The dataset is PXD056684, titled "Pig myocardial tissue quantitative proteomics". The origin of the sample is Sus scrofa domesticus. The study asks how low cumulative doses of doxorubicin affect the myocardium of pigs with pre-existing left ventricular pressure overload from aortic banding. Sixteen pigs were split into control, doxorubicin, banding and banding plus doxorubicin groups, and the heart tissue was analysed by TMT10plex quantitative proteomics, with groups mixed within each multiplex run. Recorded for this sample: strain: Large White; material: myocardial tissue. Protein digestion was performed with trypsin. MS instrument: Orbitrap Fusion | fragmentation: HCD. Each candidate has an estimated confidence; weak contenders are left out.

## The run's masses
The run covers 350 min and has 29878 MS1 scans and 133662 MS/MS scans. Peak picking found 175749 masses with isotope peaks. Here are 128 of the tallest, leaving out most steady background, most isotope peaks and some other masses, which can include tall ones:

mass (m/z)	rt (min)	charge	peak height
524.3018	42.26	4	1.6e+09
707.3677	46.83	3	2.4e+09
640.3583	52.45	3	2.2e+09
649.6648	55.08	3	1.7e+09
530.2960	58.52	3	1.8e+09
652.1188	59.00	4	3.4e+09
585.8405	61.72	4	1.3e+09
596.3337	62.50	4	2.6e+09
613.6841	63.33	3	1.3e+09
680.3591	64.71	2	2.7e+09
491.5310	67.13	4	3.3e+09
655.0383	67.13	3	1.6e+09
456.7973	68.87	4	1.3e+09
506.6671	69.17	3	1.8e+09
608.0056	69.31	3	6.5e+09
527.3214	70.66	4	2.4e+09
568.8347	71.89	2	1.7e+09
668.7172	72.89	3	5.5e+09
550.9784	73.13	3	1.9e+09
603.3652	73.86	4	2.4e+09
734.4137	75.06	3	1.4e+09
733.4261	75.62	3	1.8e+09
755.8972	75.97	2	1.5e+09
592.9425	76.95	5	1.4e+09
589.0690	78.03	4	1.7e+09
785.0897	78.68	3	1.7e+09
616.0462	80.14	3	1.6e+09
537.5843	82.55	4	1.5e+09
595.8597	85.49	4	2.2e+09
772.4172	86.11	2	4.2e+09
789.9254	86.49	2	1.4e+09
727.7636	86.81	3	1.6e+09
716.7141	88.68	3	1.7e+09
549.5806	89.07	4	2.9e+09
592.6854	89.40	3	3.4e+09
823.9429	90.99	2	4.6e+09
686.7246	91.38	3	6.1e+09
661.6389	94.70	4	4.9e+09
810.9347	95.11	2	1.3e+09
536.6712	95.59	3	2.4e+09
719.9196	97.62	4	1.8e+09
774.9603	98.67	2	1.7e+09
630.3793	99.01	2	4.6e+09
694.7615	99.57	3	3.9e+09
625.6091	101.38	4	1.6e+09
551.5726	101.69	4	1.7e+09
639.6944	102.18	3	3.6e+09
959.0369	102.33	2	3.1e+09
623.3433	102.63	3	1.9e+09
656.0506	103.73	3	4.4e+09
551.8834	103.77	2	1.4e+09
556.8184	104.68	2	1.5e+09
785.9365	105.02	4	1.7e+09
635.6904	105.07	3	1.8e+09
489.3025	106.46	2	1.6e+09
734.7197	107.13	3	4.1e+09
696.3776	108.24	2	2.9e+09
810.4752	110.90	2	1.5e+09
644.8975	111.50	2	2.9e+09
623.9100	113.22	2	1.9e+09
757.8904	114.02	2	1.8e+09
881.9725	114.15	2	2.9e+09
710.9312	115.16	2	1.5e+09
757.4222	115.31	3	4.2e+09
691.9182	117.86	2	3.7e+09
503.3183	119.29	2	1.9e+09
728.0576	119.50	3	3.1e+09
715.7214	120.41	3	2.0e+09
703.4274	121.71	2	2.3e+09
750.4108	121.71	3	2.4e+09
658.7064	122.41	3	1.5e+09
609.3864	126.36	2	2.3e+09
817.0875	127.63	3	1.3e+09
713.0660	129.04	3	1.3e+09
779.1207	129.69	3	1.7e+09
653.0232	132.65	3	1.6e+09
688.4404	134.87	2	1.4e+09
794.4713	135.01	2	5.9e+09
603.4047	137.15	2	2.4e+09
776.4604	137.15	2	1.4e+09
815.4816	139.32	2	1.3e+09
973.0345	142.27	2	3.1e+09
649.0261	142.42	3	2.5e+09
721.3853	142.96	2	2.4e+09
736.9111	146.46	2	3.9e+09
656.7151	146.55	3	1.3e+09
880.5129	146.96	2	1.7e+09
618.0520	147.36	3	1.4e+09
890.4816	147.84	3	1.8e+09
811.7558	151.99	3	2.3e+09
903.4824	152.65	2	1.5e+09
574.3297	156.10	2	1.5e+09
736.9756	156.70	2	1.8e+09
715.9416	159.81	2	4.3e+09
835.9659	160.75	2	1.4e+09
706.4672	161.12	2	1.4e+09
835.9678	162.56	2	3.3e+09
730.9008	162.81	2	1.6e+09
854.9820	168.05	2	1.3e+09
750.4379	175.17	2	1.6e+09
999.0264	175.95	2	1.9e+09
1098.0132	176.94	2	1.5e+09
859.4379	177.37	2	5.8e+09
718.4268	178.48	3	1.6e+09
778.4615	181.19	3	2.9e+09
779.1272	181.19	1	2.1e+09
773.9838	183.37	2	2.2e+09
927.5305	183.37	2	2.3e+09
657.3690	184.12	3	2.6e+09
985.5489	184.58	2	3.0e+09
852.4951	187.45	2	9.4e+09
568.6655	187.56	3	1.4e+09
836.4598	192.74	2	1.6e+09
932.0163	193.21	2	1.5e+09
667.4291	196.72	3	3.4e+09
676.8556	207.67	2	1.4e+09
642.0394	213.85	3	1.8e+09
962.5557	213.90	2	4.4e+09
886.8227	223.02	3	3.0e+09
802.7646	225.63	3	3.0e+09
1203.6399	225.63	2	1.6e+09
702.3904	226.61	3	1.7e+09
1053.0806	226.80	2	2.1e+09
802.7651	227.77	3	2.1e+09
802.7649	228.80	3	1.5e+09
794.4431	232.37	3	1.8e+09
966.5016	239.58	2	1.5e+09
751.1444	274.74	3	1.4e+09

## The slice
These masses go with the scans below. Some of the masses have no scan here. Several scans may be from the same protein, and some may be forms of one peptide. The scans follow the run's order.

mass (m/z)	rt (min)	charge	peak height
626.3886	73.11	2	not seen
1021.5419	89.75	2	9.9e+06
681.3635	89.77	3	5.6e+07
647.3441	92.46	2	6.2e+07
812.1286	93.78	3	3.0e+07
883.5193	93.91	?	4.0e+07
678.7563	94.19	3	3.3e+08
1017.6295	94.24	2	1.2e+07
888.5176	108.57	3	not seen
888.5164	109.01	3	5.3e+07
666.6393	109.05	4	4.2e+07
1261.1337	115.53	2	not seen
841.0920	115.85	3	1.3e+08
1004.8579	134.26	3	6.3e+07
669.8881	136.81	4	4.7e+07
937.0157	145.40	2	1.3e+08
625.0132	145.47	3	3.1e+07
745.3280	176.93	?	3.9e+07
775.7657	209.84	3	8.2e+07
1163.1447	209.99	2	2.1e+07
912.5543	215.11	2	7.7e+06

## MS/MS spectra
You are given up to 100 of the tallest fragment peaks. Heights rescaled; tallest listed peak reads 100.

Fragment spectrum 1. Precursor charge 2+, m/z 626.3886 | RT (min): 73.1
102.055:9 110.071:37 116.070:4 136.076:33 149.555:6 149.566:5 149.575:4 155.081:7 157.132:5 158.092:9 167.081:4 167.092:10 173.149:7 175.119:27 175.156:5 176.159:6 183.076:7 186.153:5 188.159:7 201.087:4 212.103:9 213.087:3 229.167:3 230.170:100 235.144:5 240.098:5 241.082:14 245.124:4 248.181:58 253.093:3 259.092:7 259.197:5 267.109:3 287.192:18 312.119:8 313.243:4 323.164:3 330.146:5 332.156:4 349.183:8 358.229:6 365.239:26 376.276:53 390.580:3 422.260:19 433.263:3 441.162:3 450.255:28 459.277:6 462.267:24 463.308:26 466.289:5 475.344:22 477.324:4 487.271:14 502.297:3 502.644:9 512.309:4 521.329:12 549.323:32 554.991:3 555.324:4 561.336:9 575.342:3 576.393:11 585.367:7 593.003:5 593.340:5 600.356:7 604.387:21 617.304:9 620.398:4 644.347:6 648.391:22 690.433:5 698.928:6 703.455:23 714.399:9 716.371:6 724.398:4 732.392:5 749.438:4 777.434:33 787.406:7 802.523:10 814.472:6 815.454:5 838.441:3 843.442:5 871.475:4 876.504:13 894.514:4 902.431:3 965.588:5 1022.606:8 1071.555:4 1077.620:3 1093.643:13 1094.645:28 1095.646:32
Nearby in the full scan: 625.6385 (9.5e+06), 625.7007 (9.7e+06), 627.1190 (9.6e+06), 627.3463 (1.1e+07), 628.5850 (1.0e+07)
Suggested sequence: (tmt)-GYVVEVK(tmt), 0.99
Source protein: Titin (A0A8D1CN76)
Peak annotations:
mz,ion
102.055,imm(E)
136.076,imm(Y)
230.170,cleaved tag
259.197,a1+
287.192,b1+
376.276,y1+
422.260,a2+
450.255,b2+
475.344,y2+
521.329,a3+
549.323,b3+
604.387,y3+
620.398,a4+
648.391,b4+
703.455,y4+
749.438,a5+
777.434,b5+
802.523,y5+
876.504,b6+
965.588,y6+

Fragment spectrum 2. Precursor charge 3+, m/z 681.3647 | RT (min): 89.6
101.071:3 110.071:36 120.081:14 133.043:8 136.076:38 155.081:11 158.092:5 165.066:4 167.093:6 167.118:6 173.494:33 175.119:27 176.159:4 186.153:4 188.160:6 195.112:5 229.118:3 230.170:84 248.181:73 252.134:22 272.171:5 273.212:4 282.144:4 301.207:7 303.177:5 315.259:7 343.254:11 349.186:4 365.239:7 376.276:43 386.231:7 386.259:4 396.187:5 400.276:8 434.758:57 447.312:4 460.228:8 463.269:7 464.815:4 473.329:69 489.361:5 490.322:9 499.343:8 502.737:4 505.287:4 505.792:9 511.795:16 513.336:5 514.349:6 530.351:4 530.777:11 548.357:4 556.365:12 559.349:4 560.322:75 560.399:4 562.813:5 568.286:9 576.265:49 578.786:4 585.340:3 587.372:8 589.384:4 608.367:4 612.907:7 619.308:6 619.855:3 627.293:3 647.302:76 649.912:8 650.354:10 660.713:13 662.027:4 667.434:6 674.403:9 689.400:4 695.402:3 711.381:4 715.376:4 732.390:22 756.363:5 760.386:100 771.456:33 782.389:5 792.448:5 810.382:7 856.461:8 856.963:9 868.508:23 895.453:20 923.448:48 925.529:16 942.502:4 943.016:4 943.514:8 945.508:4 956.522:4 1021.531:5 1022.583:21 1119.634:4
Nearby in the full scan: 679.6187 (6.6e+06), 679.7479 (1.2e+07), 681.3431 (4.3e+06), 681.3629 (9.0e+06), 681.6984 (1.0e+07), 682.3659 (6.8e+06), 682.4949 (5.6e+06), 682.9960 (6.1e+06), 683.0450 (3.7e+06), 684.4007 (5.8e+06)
Suggested sequence: (tmt)-AC(cam)DALYPPGPPSNPK(tmt), 0.99
Source protein: Titin (A0A8D1CN76)
Peak annotations:
mz,ion
133.043,imm(C(cam))
136.076,imm(Y)
155.081,PG internal
167.118,PP-CO internal
195.112,PP internal
230.170,cleaved tag
252.134,PPG internal
273.212,a1+
282.144,PPS internal
301.207,b1+
349.186,PPGP internal
376.276,y1+
386.231,y5++
396.187,PPSN internal
434.758,y6++
463.269,y7++
473.329,y2+
511.795,y8++
560.322,y9++
576.265,b3+
587.372,y3+
619.308,a4+
647.302,b4+
674.403,y4+
732.390,a5+
760.386,b5+
771.456,y5+
868.508,y6+
895.453,a6+
923.448,b6+
925.529,y7+
1022.583,y8+
1119.634,y9+

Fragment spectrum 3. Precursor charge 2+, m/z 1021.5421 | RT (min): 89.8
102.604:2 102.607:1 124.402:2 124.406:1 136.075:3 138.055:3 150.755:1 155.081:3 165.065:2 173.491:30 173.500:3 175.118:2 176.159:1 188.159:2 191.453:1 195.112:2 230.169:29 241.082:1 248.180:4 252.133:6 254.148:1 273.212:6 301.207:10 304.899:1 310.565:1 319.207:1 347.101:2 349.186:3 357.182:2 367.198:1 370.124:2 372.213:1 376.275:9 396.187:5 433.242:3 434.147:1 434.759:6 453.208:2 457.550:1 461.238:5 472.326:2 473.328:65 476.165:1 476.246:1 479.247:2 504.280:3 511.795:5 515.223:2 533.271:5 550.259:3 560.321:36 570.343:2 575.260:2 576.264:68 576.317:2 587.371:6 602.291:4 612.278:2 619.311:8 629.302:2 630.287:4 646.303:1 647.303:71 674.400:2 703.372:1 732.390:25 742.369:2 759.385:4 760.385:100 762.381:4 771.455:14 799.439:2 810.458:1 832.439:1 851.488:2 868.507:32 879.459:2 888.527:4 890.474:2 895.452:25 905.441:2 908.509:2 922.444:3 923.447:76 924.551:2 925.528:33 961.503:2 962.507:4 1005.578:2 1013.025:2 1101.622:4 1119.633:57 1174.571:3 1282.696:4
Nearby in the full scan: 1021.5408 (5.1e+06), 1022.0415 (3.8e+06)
Same neutral mass as scan 2, at another charge and at about the same time. The peaks in common include that scan's y3+, y4+, y5+, y6+, y7+, y8++, y9+ and y9++.
Suggested sequence: (tmt)-AC(cam)DALYPPGPPSNPK(tmt), 0.99
Source protein: Titin (A0A8D1CN76)
Peak annotations:
mz,ion
136.075,imm(Y)
155.081,PG internal
195.112,PP internal
230.169,cleaved tag
252.133,PPG internal
273.212,a1+
301.207,b1+
347.101,C(cam)DA internal
349.186,PPGP internal
376.275,y1+
396.187,PPSN internal
433.242,a2+
461.238,b2+
473.328,y2+
511.795,y8++
533.271,PPGPPS internal
550.259,PGPPSN internal
560.321,y9++
570.343,y3-NH3+
576.264,b3+
587.371,y3+
647.303,b4+
674.400,y4+
732.390,a5+
742.369,b5-H2O+
760.385,b5+
771.455,y5+
851.488,y6-NH3+
868.507,y6+
895.452,a6+
905.441,b6-H2O+
908.509,y7-NH3+
923.447,b6+
925.528,y7+
1013.025,prec-NH3++
1101.622,y9-H2O+
1119.633,y9+
1174.571,b9+
1282.696,y10+

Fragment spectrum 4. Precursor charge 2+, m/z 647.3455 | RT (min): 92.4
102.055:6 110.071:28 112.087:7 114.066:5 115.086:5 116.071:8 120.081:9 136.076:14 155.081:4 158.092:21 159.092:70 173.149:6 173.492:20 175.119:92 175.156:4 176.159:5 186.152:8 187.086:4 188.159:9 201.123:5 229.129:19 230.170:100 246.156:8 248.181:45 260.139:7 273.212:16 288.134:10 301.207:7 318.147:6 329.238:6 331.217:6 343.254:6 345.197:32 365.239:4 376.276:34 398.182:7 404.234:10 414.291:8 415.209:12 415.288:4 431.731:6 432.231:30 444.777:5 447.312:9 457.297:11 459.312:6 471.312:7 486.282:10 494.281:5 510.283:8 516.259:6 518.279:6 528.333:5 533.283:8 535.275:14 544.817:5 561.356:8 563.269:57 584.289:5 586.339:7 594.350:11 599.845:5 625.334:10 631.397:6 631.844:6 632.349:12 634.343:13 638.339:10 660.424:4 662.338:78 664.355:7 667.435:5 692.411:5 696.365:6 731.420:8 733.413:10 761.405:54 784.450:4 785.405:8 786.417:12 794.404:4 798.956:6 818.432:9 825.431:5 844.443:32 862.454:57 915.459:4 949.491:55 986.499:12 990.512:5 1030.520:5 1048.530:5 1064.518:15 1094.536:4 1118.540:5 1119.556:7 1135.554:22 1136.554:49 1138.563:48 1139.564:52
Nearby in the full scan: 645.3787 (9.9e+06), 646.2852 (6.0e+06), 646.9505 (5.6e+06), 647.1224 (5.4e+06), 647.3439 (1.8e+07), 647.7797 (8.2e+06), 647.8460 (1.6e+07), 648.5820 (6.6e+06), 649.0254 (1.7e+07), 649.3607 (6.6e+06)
Suggested sequence: (tmt)-DSMVVTWAR, 0.99
Source protein: Titin (A0A8D1CN76)
Peak annotations:
mz,ion
112.087,imm(R-NH3)
158.092,y1-NH3+
159.092,imm(W)
175.119,y1+
201.123,VT internal
229.129,y2-NH3+
230.170,cleaved tag
246.156,y2+
260.139,TW-CO internal
288.134,TW internal
318.147,SMV internal
345.197,b1+
404.234,a2+
415.209,y3-NH3+
431.731,y7++
432.231,b2+
516.259,y4-NH3+
533.283,y4+
535.275,a3+
563.269,b3+
632.349,y5+
634.343,a4+
638.339,prec-H2O++
662.338,b4+
731.420,y6+
733.413,a5+
761.405,b5+
844.443,b6-H2O+
862.454,b6+
949.491,y8+
1030.520,b7-H2O+
1048.530,b7+

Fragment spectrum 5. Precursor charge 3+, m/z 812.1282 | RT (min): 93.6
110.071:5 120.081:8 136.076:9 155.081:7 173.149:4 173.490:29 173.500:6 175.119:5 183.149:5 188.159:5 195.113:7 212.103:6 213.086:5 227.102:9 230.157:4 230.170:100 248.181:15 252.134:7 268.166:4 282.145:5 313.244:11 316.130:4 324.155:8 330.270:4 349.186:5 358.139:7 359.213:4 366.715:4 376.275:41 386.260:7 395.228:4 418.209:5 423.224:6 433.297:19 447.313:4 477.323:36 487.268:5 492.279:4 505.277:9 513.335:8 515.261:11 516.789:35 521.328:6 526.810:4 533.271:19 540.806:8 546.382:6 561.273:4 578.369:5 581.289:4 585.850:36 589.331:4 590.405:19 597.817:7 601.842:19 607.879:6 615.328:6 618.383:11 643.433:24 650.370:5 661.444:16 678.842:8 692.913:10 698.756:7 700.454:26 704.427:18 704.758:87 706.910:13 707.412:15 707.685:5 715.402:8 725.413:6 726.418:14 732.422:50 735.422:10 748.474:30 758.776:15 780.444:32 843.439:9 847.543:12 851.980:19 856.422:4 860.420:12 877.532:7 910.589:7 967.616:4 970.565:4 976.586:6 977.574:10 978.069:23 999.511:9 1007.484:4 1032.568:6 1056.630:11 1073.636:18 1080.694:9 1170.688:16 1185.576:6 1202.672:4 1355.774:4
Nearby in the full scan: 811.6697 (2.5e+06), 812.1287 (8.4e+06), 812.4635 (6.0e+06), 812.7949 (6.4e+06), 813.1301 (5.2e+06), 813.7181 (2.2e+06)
Suggested sequence: NPYK(tmt)PPGPPSPPEVSAITK(tmt), 0.99
Source protein: Titin (A0A8D1CN76)
Peak annotations:
mz,ion
136.076,imm(Y)
212.103,b2+
230.157,y2-H2O++
230.170,cleaved tag
252.134,PPG internal
282.145,PPS internal
324.155,PPE internal
349.186,PPGP internal
358.139,b3-NH3+
366.715,b4++
376.275,y1+
423.224,PPEV internal
477.323,y2+
492.279,b7++
533.271,PPGPPS internal
540.806,b8++
581.289,PPEVSA internal
585.850,y9++
589.331,b9++
590.405,y3+
618.383,PYK(tmt) internal
643.433,y4-H2O+
661.444,y4+
704.427,a4+
715.402,b4-NH3+
726.418,y12++
732.422,b4+
748.474,y5+
847.543,y6+
851.980,y15++
976.586,y7+
1073.636,y8+
1170.688,y9+

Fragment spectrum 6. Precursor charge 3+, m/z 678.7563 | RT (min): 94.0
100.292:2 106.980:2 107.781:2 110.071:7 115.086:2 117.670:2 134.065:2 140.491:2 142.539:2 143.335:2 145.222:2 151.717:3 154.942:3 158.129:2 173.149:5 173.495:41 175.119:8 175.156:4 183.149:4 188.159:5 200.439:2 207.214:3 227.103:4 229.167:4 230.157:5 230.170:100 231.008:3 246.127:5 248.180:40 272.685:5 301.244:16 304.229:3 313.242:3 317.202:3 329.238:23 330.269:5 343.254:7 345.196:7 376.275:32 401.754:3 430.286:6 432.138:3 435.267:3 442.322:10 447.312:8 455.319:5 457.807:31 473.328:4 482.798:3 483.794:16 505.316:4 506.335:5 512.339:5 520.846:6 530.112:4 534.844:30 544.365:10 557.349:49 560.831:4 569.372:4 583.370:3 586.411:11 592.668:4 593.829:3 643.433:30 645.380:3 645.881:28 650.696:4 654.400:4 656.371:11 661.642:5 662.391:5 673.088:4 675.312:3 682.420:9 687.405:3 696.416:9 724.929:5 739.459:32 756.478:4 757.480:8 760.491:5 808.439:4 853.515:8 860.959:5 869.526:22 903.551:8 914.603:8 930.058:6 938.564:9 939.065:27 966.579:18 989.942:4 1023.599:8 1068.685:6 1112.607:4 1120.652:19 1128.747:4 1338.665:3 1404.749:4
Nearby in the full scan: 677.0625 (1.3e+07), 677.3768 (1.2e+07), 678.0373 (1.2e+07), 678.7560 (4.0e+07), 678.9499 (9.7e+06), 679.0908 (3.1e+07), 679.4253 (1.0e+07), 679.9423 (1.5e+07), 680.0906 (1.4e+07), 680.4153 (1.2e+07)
Suggested sequence: (tmt)-VLDK(tmt)PGPPEGPLK(tmt), 0.98
Source protein: Titin (A0A8D1CN76)
Peak annotations:
mz,ion
227.103,PE internal
230.170,cleaved tag
301.244,a1+
329.238,b1+
376.275,y1+
435.267,y6++
442.322,b2+
455.319,K(tmt)P internal
457.807,b4++
483.794,y7++
506.335,b5++
512.339,K(tmt)PG internal
534.844,b6++
557.349,b3+
560.831,y9++
583.370,b7++
586.411,y3+
643.433,y4+
696.416,b9++
724.929,b10++
739.459,y10++
853.515,y12++
869.526,y6+
914.603,b4+
966.579,y7+
1023.599,y8+
1068.685,b6+
1120.652,y9+

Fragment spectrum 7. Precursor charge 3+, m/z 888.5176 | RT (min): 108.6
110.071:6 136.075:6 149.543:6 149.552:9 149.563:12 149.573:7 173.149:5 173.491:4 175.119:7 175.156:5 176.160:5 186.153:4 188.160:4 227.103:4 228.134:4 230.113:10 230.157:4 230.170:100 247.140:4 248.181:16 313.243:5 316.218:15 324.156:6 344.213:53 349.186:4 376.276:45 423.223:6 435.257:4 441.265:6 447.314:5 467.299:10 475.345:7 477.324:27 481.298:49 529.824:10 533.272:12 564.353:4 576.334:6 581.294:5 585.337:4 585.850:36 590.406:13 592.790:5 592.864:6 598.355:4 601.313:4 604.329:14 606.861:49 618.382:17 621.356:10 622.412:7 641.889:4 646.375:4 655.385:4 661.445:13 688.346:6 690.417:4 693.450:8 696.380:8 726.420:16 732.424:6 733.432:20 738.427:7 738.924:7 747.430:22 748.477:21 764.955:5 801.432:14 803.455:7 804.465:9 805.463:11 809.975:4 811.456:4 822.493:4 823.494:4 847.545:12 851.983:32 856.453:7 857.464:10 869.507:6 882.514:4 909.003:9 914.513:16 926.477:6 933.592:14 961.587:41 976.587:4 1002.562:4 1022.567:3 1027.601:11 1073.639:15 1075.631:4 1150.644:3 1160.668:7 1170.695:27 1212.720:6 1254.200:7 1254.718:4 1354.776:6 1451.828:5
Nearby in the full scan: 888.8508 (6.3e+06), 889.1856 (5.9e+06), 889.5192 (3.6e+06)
Relative to scan 5, this peptide measures about 229.17 Da heavier. Recurring here: that scan's y5+, y6+, y7+, y8+, y9+, y9++, y12++ and y15++. Moved by the same mass, divided by the ion's charge: scan 5's b2+ to 441.265, b4+ to 961.587, b4++ to 481.298, b7++ to 606.861, b8++ to 655.385.
Suggested sequence: (tmt)-NPYK(tmt)PPGPPSPPEVSAITK(tmt), 0.99
Source protein: Titin (A0A8D1CN76)
Peak annotations:
mz,ion
136.075,imm(Y)
227.103,PE internal
230.170,cleaved tag
316.218,a1+
324.156,PPE internal
344.213,b1+
349.186,PPGP internal
376.276,y1+
423.223,PPEV internal
441.265,b2+
477.324,y2+
481.298,b4++
529.824,b5++
533.272,PPGPPS internal
576.334,a3+
581.294,PPEVSA internal
585.850,y9++
590.406,y3+
604.329,b3+
606.861,b7++
618.382,PYK(tmt) internal
646.375,b8-H2O++
655.385,b8++
661.445,y4+
726.420,y12++
738.427,b10-H2O++
738.924,b10-H2O++ isotope
747.430,b10++
748.477,y5+
803.455,y14++
847.545,y6+
851.983,y15++
869.507,PYK(tmt)PPG internal
882.514,prec-H2O+++
909.003,b13++
933.592,a4+
961.587,b4+
976.587,y7+
1073.639,y8+
1160.668,y18++
1170.695,y9+
1212.720,b7+
1354.776,y11+
1451.828,y12+

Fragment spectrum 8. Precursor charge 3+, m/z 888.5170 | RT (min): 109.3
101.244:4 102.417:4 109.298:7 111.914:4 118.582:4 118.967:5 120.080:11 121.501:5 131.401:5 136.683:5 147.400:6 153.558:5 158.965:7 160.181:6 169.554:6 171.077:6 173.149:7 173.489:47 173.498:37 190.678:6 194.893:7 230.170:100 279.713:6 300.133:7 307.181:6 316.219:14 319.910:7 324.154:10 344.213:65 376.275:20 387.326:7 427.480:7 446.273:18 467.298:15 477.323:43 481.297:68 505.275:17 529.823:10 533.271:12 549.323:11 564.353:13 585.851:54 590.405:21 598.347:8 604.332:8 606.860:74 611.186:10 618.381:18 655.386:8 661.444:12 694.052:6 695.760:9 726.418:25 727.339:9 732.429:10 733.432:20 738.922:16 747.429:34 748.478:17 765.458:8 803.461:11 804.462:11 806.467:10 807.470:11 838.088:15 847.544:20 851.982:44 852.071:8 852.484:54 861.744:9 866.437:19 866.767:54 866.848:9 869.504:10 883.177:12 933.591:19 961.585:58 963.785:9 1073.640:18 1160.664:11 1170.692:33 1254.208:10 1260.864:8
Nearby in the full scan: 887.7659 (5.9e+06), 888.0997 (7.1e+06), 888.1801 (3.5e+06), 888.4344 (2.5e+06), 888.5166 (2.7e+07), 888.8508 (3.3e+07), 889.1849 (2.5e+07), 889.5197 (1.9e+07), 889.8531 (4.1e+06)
Same precursor as scan 7. Recurring here: that scan's y6+, y8+, y9+, y9++, y12++, y14++, y15++ and y18++.
Suggested sequence: (tmt)-NPYK(tmt)PPGPPSPPEVSAITK(tmt), 0.99
Source protein: Titin (A0A8D1CN76)
Peak annotations:
mz,ion
230.170,cleaved tag
316.219,a1+
324.154,PPE internal
344.213,b1+
376.275,y1+
477.323,y2+
481.297,b4++
529.823,b5++
533.271,PPGPPS internal
585.851,y9++
590.405,y3+
598.347,b7-NH3++
604.332,b3+
606.860,b7++
618.381,PYK(tmt) internal
655.386,b8++
661.444,y4+
726.418,y12++
738.922,b10-NH3++
747.429,b10++
748.478,y5+
803.461,y14++
847.544,y6+
851.982,y15++
852.484,y15++ isotope
869.504,PYK(tmt)PPG internal
933.591,a4+
961.585,b4+
1073.640,y8+
1160.664,y18++
1170.692,y9+

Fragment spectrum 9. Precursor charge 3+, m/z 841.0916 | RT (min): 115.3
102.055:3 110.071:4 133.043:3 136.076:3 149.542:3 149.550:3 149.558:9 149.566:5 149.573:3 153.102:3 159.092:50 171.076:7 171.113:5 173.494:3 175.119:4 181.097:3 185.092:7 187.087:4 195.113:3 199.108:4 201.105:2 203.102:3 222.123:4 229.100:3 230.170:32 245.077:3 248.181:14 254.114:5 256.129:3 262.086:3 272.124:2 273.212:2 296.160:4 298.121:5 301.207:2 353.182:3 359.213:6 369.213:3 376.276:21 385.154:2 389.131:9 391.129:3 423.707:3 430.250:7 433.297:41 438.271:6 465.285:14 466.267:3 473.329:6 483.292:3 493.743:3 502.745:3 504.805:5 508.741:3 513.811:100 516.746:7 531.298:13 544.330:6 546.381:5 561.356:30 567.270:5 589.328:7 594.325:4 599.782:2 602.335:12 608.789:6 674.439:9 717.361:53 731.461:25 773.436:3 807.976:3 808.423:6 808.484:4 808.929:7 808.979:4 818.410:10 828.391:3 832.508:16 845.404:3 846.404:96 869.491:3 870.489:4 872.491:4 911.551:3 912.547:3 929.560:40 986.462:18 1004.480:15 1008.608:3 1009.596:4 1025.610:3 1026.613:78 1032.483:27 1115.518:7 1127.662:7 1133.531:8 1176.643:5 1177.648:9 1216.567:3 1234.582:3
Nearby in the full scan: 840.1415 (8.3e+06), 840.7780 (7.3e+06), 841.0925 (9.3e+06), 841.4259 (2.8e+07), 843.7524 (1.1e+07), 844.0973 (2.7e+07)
Suggested sequence: (tmt)-EATADEWTTC(cam)TPPTGLQGK(tmt), 0.99
Source protein: Titin (A0A8D1CN76)
Peak annotations:
mz,ion
102.055,imm(E)
133.043,imm(C(cam))
159.092,imm(W)
171.113,GL internal
181.097,TP-H2O internal
185.092,TT-H2O internal
195.113,PP internal
199.108,TP internal
203.102,TT internal
230.170,cleaved tag
245.077,DE internal
256.129,PTG internal
262.086,TC(cam) internal
296.160,TPP internal
353.182,PPTG internal
359.213,b1+
369.213,PTGL internal
376.276,y1+
430.250,b2+
433.297,y2+
465.285,y7++
466.267,PPTGL internal
504.805,y8-H2O++
513.811,y8++
531.298,b3+
544.330,y3-NH3+
561.356,y3+
594.325,PPTGLQ internal
602.335,b4+
674.439,y4+
717.361,b5+
731.461,y5+
818.410,a6+
828.391,b6-H2O+
832.508,y6+
846.404,b6+
911.551,y7-H2O+
912.547,y7-H2O+ isotope
929.560,y7+
1008.608,y8-H2O+
1009.596,y8-NH3+
1026.613,y8+
1032.483,b7+
1115.518,b8-H2O+
1127.662,y9+
1133.531,b8+
1216.567,b9-H2O+
1234.582,b9+

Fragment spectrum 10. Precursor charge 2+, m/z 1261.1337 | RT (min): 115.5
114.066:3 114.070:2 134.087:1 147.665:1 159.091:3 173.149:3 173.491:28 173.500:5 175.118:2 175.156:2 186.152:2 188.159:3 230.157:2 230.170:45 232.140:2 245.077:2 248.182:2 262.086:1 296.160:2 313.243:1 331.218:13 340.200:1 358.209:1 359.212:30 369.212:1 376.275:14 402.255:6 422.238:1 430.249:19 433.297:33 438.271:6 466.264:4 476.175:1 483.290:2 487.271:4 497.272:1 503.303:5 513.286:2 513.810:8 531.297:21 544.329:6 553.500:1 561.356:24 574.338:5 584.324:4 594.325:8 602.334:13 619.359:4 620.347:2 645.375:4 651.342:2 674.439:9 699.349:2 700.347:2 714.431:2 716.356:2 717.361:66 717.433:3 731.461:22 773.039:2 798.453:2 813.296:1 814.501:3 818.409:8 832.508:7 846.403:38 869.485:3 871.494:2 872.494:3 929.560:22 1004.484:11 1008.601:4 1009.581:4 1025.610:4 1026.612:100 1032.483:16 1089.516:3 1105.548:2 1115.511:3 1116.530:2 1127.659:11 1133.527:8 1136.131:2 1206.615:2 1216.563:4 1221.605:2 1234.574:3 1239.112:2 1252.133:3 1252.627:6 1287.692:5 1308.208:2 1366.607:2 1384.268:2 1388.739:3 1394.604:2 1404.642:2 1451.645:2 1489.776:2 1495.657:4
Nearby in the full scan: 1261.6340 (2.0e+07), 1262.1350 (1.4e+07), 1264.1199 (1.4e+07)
The same neutral mass as scan 9, at another charge and at about the same time. Shared peaks include scan 9's y2+, y3+, y4+, y5+, y6+, y7+, y8+ and y9+.
Suggested sequence: (tmt)-EATADEWTTC(cam)TPPTGLQGK(tmt), 0.99
Source protein: Titin (A0A8D1CN76)
Peak annotations:
mz,ion
159.091,imm(W)
230.170,cleaved tag
245.077,DE internal
262.086,TC(cam) internal
296.160,TPP internal
331.218,a1+
359.212,b1+
369.212,PTGL internal
376.275,y1+
402.255,a2+
430.249,b2+
433.297,y2+
466.264,PPTGL internal
497.272,PTGLQ internal
503.303,a3+
513.286,b3-H2O+
531.297,b3+
544.329,y3-NH3+
561.356,y3+
574.338,a4+
584.324,b4-H2O+
594.325,PPTGLQ internal
602.334,b4+
674.439,y4+
699.349,b5-H2O+
714.431,y5-NH3+
717.361,b5+
731.461,y5+
814.501,y6-H2O+
818.409,a6+
832.508,y6+
846.403,b6+
929.560,y7+
1004.484,a7+
1008.601,y8-H2O+
1009.581,y8-NH3+
1026.612,y8+
1032.483,b7+
1115.511,b8-H2O+
1127.659,y9+
1133.527,b8+
1216.563,b9-H2O+
1234.574,b9+
1252.133,prec-H2O++
1252.627,prec-NH3++
1287.692,y10+
1366.607,a10+
1388.739,y11+
1394.604,b10+
1489.776,y12+
1495.657,b11+

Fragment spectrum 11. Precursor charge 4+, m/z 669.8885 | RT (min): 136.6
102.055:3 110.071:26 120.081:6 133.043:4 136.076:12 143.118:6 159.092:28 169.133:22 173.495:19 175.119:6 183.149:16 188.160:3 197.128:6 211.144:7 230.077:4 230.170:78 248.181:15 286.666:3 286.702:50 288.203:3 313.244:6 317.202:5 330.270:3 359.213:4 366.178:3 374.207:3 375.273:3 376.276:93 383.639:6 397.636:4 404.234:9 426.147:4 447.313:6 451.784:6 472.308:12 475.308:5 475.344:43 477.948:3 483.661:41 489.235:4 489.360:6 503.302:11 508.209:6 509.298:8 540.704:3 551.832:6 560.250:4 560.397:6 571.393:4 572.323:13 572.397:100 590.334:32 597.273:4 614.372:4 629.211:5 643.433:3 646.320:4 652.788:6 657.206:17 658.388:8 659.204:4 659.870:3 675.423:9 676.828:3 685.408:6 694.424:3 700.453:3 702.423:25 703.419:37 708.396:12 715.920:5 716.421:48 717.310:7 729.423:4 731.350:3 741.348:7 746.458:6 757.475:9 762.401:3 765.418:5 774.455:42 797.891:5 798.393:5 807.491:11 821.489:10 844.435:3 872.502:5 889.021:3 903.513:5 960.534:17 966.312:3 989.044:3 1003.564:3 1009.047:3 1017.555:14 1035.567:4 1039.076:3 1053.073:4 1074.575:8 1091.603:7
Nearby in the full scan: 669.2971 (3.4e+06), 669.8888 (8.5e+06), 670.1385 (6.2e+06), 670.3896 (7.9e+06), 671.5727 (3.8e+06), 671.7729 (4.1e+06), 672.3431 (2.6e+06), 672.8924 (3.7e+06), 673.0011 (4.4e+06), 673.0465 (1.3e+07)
Suggested sequence: (tmt)-SSVSLAWNK(tmt)PIYDGGAPVK(tmt), 0.99
Source protein: Titin (A0A8D1CN76)
Peak annotations:
mz,ion
136.076,imm(Y)
159.092,imm(W)
169.133,PV-CO internal
183.149,PI-CO internal
197.128,PV internal
211.144,PI internal
230.077,DGG internal
230.170,cleaved tag
286.702,y3++
317.202,b1+
374.207,PIY internal
376.276,y1+
404.234,b2+
472.308,NK(tmt) internal
475.308,a3+
475.344,y2+
489.235,PIYD internal
503.302,b3+
572.323,b4-H2O+
572.397,y3+
590.334,b4+
643.433,y4+
658.388,WNK(tmt) internal
675.423,a5+
685.408,b5-H2O+
700.453,y5+
703.419,b5+
716.421,b9++
729.423,AWNK(tmt) internal
746.458,a6+
757.475,y6+
774.455,b6+
821.489,b11++
872.502,y7+
960.534,b7+
989.044,b14++
1009.047,b15-NH3++
1017.555,b15++
1035.567,y8+
1053.073,b16++
1074.575,b8+

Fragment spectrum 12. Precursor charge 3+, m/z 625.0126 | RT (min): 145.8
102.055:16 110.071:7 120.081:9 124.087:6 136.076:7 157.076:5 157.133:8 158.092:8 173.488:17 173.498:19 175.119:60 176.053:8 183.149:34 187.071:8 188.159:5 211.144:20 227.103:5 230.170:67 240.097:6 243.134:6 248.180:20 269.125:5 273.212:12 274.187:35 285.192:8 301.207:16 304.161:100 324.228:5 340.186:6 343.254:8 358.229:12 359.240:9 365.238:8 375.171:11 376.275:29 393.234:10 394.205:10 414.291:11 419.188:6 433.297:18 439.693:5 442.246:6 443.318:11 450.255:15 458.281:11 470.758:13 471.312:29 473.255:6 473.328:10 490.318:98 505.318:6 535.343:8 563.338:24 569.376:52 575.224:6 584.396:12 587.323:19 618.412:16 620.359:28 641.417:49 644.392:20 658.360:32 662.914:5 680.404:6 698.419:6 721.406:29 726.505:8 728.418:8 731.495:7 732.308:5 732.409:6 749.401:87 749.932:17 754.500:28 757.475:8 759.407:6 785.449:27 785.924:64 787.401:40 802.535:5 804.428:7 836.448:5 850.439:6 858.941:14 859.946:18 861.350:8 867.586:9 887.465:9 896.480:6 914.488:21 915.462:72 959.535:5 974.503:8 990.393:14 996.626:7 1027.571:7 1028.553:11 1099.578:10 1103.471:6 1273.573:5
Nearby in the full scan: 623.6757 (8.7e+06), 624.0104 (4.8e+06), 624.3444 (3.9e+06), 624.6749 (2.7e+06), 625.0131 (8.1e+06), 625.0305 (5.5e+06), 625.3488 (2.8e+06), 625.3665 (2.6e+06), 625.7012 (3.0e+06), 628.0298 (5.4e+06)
Suggested sequence: (tmt)-YGIGEPLESEPIIAR, 0.99
Source protein: Titin (A0A8D1CN76)
Peak annotations:
mz,ion
102.055,imm(E)
136.076,imm(Y)
158.092,y1-NH3+
175.119,y1+
230.170,cleaved tag
285.192,y5++
324.228,PII internal
340.186,EPL internal
359.240,y3+
365.238,a1+
393.234,b1+
450.255,b2+
535.343,a3+
563.338,b3+
569.376,y5+
620.359,b4+
680.404,y6-H2O+
698.419,y6+
721.406,a5+
749.401,b5+
785.449,y7+
896.480,y8-H2O+
914.488,y8+
959.535,b7+
1027.571,y9+

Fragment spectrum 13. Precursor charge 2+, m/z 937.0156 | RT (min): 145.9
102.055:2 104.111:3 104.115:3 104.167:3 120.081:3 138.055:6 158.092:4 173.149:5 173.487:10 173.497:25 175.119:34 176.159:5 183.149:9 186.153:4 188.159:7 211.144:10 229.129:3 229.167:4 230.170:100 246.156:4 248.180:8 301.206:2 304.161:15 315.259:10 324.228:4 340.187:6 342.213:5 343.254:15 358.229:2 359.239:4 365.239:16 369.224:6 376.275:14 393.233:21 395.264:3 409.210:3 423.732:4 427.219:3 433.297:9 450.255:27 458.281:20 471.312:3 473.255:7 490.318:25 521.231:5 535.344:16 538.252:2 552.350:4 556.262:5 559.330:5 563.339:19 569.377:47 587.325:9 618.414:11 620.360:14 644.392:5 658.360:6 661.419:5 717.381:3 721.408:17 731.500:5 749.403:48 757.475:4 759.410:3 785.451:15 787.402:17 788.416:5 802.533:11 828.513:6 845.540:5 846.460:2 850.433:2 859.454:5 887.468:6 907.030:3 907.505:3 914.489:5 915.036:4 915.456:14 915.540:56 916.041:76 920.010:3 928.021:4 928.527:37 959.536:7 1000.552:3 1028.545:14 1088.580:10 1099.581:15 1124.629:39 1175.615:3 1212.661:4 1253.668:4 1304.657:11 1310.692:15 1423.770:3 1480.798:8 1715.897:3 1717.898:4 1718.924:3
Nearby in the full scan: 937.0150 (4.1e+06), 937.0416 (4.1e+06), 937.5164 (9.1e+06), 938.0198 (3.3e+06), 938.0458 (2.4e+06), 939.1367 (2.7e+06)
The same neutral mass as scan 12, at another charge and at about the same time. The peaks in common include scan 12's b4+, b5+, b7+, y1+, y3+, y5+, y7+ and y8+.
Suggested sequence: (tmt)-YGIGEPLESEPIIAR, 0.99
Source protein: Titin (A0A8D1CN76)
Peak annotations:
mz,ion
102.055,imm(E)
158.092,y1-NH3+
175.119,y1+
229.129,y2-NH3+
230.170,cleaved tag
246.156,y2+
324.228,PII internal
340.187,EPL internal
342.213,y3-NH3+
359.239,y3+
365.239,a1+
393.233,b1+
395.264,PIIA internal
427.219,PLES internal
450.255,b2+
535.344,a3+
552.350,y5-NH3+
556.262,PLESE internal
563.339,b3+
569.377,y5+
620.360,b4+
721.408,a5+
749.403,b5+
785.451,y7+
846.460,b6+
914.489,y8+
959.536,b7+
1088.580,b8+
1124.629,y10+
1175.615,b9+
1253.668,y11+
1304.657,b10+
1310.692,y12+
1423.770,y13+
1480.798,y14+

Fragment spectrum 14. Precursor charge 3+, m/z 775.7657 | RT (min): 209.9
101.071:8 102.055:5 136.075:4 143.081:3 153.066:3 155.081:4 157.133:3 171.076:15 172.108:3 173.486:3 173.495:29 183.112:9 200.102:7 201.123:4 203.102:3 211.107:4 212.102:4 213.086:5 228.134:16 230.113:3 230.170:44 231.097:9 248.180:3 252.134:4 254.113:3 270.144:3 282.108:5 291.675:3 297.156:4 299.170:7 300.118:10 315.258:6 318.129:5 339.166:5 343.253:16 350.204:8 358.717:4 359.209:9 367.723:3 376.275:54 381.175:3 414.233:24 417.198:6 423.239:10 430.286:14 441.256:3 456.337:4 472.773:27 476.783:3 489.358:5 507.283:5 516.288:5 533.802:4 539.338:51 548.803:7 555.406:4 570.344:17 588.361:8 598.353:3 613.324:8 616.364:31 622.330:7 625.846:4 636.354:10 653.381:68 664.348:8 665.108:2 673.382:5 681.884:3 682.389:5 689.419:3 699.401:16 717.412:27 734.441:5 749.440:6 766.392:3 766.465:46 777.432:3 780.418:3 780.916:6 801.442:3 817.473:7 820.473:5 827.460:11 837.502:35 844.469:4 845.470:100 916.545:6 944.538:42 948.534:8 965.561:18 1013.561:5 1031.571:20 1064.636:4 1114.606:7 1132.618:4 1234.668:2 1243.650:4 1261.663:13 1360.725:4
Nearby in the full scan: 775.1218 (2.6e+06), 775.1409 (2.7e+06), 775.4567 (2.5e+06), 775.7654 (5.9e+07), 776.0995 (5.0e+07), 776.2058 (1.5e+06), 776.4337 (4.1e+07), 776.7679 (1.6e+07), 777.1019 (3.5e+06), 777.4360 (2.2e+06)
Suggested sequence: (tmt)-LSWTQVSTEVQALNYK(tmt), 0.99
Source protein: Titin (A0A8D1CN76)
Peak annotations:
mz,ion
101.071,imm(Q)
102.055,imm(E)
136.075,imm(Y)
172.108,QA-CO internal
200.102,QA internal
203.102,TE-CO internal
212.102,TQ-H2O internal
213.086,TE-H2O internal
228.134,QV internal
230.113,TQ internal
230.170,cleaved tag
231.097,TE internal
299.170,VQA internal
300.118,STE-H2O internal
315.258,a1+
318.129,STE internal
343.253,b1+
376.275,y1+
417.198,VSTE internal
430.286,b2+
539.338,y2+
598.353,b3-H2O+
616.364,b3+
636.354,y3-NH3+
653.381,y3+
689.419,a4+
699.401,b4-H2O+
717.412,b4+
749.440,y4-NH3+
766.465,y4+
817.473,a5+
820.473,y5-NH3+
827.460,b5-H2O+
837.502,y5+
845.470,b5+
916.545,a6+
944.538,b6+
948.534,y6-NH3+
965.561,y6+
1013.561,b7-H2O+
1031.571,b7+
1064.636,y7+
1114.606,b8-H2O+
1132.618,b8+
1243.650,b9-H2O+
1261.663,b9+
1360.725,b10+

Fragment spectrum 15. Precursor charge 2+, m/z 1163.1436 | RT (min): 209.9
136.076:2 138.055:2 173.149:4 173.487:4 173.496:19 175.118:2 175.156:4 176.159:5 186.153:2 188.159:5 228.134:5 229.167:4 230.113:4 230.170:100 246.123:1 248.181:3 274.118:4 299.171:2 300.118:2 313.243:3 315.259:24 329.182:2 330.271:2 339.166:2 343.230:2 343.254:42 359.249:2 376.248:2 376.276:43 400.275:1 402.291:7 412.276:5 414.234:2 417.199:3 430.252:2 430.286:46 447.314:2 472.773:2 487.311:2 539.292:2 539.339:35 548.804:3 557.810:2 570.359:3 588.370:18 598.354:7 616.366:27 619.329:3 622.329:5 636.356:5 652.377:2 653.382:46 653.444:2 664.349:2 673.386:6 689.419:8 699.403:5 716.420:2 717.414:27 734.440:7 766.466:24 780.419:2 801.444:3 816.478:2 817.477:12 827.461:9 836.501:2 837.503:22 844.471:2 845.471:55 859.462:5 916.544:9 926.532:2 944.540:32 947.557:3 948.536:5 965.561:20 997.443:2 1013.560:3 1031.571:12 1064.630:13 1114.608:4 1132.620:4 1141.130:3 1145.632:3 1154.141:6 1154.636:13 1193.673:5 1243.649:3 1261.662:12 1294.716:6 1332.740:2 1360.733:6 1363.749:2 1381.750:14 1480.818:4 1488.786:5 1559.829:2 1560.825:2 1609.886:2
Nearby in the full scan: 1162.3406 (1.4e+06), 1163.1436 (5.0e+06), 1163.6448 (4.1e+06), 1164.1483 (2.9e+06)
Same neutral mass as scan 14, at another charge and at about the same time. Shared peaks include that scan's b10+, y1+, y2+, y3+, y4+, y5+, y6+ and y7+.
Suggested sequence: (tmt)-LSWTQVSTEVQALNYK(tmt), 0.99
Source protein: Titin (A0A8D1CN76)
Peak annotations:
mz,ion
136.076,imm(Y)
228.134,QV internal
230.113,TQ internal
230.170,cleaved tag
246.123,SW-CO internal
274.118,SW internal
299.171,VQA internal
315.259,a1+
329.182,TQV internal
343.254,b1+
359.249,y1-NH3+
376.276,y1+
402.291,a2+
412.276,b2-H2O+
417.199,VSTE internal
430.286,b2+
539.339,y2+
588.370,a3+
598.354,b3-H2O+
616.366,b3+
636.356,y3-NH3+
653.382,y3+
689.419,a4+
699.403,b4-H2O+
717.414,b4+
766.466,y4+
817.477,a5+
827.461,b5-H2O+
837.503,y5+
845.471,b5+
916.544,a6+
926.532,b6-H2O+
944.540,b6+
948.536,y6-NH3+
965.561,y6+
1013.560,b7-H2O+
1031.571,b7+
1064.630,y7+
1114.608,b8-H2O+
1132.620,b8+
1154.141,prec-H2O++
1154.636,prec-NH3++
1193.673,y8+
1243.649,b9-H2O+
1261.662,b9+
1294.716,y9+
1332.740,a10+
1360.733,b10+
1363.749,y10-H2O+
1381.750,y10+
1480.818,y11+
1488.786,b11+
1559.829,b12+
1560.825,b12+ isotope

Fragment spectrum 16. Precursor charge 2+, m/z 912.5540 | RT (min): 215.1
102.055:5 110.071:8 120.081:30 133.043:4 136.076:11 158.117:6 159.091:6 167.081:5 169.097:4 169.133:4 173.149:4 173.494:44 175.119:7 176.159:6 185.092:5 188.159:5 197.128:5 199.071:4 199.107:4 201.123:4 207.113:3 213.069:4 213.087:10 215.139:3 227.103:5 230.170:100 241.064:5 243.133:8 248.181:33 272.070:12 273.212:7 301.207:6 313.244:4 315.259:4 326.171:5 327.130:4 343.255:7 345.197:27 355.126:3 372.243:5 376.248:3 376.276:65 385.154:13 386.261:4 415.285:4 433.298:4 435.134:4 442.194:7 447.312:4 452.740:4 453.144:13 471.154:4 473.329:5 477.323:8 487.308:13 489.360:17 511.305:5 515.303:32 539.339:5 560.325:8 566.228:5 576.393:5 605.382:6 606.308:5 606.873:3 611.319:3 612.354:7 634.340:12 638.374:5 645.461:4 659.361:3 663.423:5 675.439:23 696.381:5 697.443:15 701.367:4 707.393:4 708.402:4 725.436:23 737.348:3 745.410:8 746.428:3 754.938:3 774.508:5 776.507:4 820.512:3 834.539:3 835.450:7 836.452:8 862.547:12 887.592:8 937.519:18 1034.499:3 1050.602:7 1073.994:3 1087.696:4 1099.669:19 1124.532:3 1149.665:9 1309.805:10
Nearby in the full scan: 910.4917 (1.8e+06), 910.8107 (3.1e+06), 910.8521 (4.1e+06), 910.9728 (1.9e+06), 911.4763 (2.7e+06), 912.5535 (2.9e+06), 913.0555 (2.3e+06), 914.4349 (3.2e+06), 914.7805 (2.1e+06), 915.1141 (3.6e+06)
Suggested sequence: (tmt)-GK(succ)PIPDIVWLK(tmt), 0.90
Source protein: Titin (A0A8D1CN76)
Peak annotations:
mz,ion
159.091,imm(W)
230.170,cleaved tag
326.171,IPD internal
376.276,y1+
487.308,a2+
489.360,y2+
515.303,b2+
611.319,PDIVW internal
612.354,b3+
675.439,y3+
697.443,a4+
725.436,b4+
774.508,y4+
887.592,y5+
937.519,b6+
1050.602,b7+
1099.669,y7+
1149.665,b8+
1309.805,y9+

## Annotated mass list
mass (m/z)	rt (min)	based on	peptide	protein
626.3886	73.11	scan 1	(tmt)-GYVVEVK(tmt)	Titin (A0A8D1CN76)
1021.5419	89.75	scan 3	(tmt)-AC(cam)DALYPPGPPSNPK(tmt)	Titin (A0A8D1CN76)
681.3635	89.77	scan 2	(tmt)-AC(cam)DALYPPGPPSNPK(tmt)	Titin (A0A8D1CN76)
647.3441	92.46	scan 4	(tmt)-DSMVVTWAR	Titin (A0A8D1CN76)
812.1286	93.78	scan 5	NPYK(tmt)PPGPPSPPEVSAITK(tmt)	Titin (A0A8D1CN76)
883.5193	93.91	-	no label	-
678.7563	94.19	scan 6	(tmt)-VLDK(tmt)PGPPEGPLK(tmt)	Titin (A0A8D1CN76)
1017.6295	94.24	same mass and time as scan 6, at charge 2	(tmt)-VLDK(tmt)PGPPEGPLK(tmt)	Titin (A0A8D1CN76)
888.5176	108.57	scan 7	(tmt)-NPYK(tmt)PPGPPSPPEVSAITK(tmt)	Titin (A0A8D1CN76)
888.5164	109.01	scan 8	(tmt)-NPYK(tmt)PPGPPSPPEVSAITK(tmt)	Titin (A0A8D1CN76)
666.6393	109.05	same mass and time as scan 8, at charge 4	(tmt)-NPYK(tmt)PPGPPSPPEVSAITK(tmt)	Titin (A0A8D1CN76)
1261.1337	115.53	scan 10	(tmt)-EATADEWTTC(cam)TPPTGLQGK(tmt)	Titin (A0A8D1CN76)
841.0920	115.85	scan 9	(tmt)-EATADEWTTC(cam)TPPTGLQGK(tmt)	Titin (A0A8D1CN76)
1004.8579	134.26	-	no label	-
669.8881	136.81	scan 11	(tmt)-SSVSLAWNK(tmt)PIYDGGAPVK(tmt)	Titin (A0A8D1CN76)
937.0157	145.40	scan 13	(tmt)-YGIGEPLESEPIIAR	Titin (A0A8D1CN76)
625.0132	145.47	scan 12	(tmt)-YGIGEPLESEPIIAR	Titin (A0A8D1CN76)
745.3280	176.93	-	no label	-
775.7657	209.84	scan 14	(tmt)-LSWTQVSTEVQALNYK(tmt)	Titin (A0A8D1CN76)
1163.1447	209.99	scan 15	(tmt)-LSWTQVSTEVQALNYK(tmt)	Titin (A0A8D1CN76)
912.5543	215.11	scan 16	(tmt)-GK(succ)PIPDIVWLK(tmt)	Titin (A0A8D1CN76)

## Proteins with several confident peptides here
- Scans 1, 2, 3, 4, 5, 6, 7, 8, 9, 10, 11, 12, 13, 14, 15 and 16: 10 peptides of Titin (A0A8D1CN76). These scans cover residues 18330-18340, 18395-18407, 18444-18459, 18479-18521, 18593-18607 and 18614-18658 of its 27023 residues.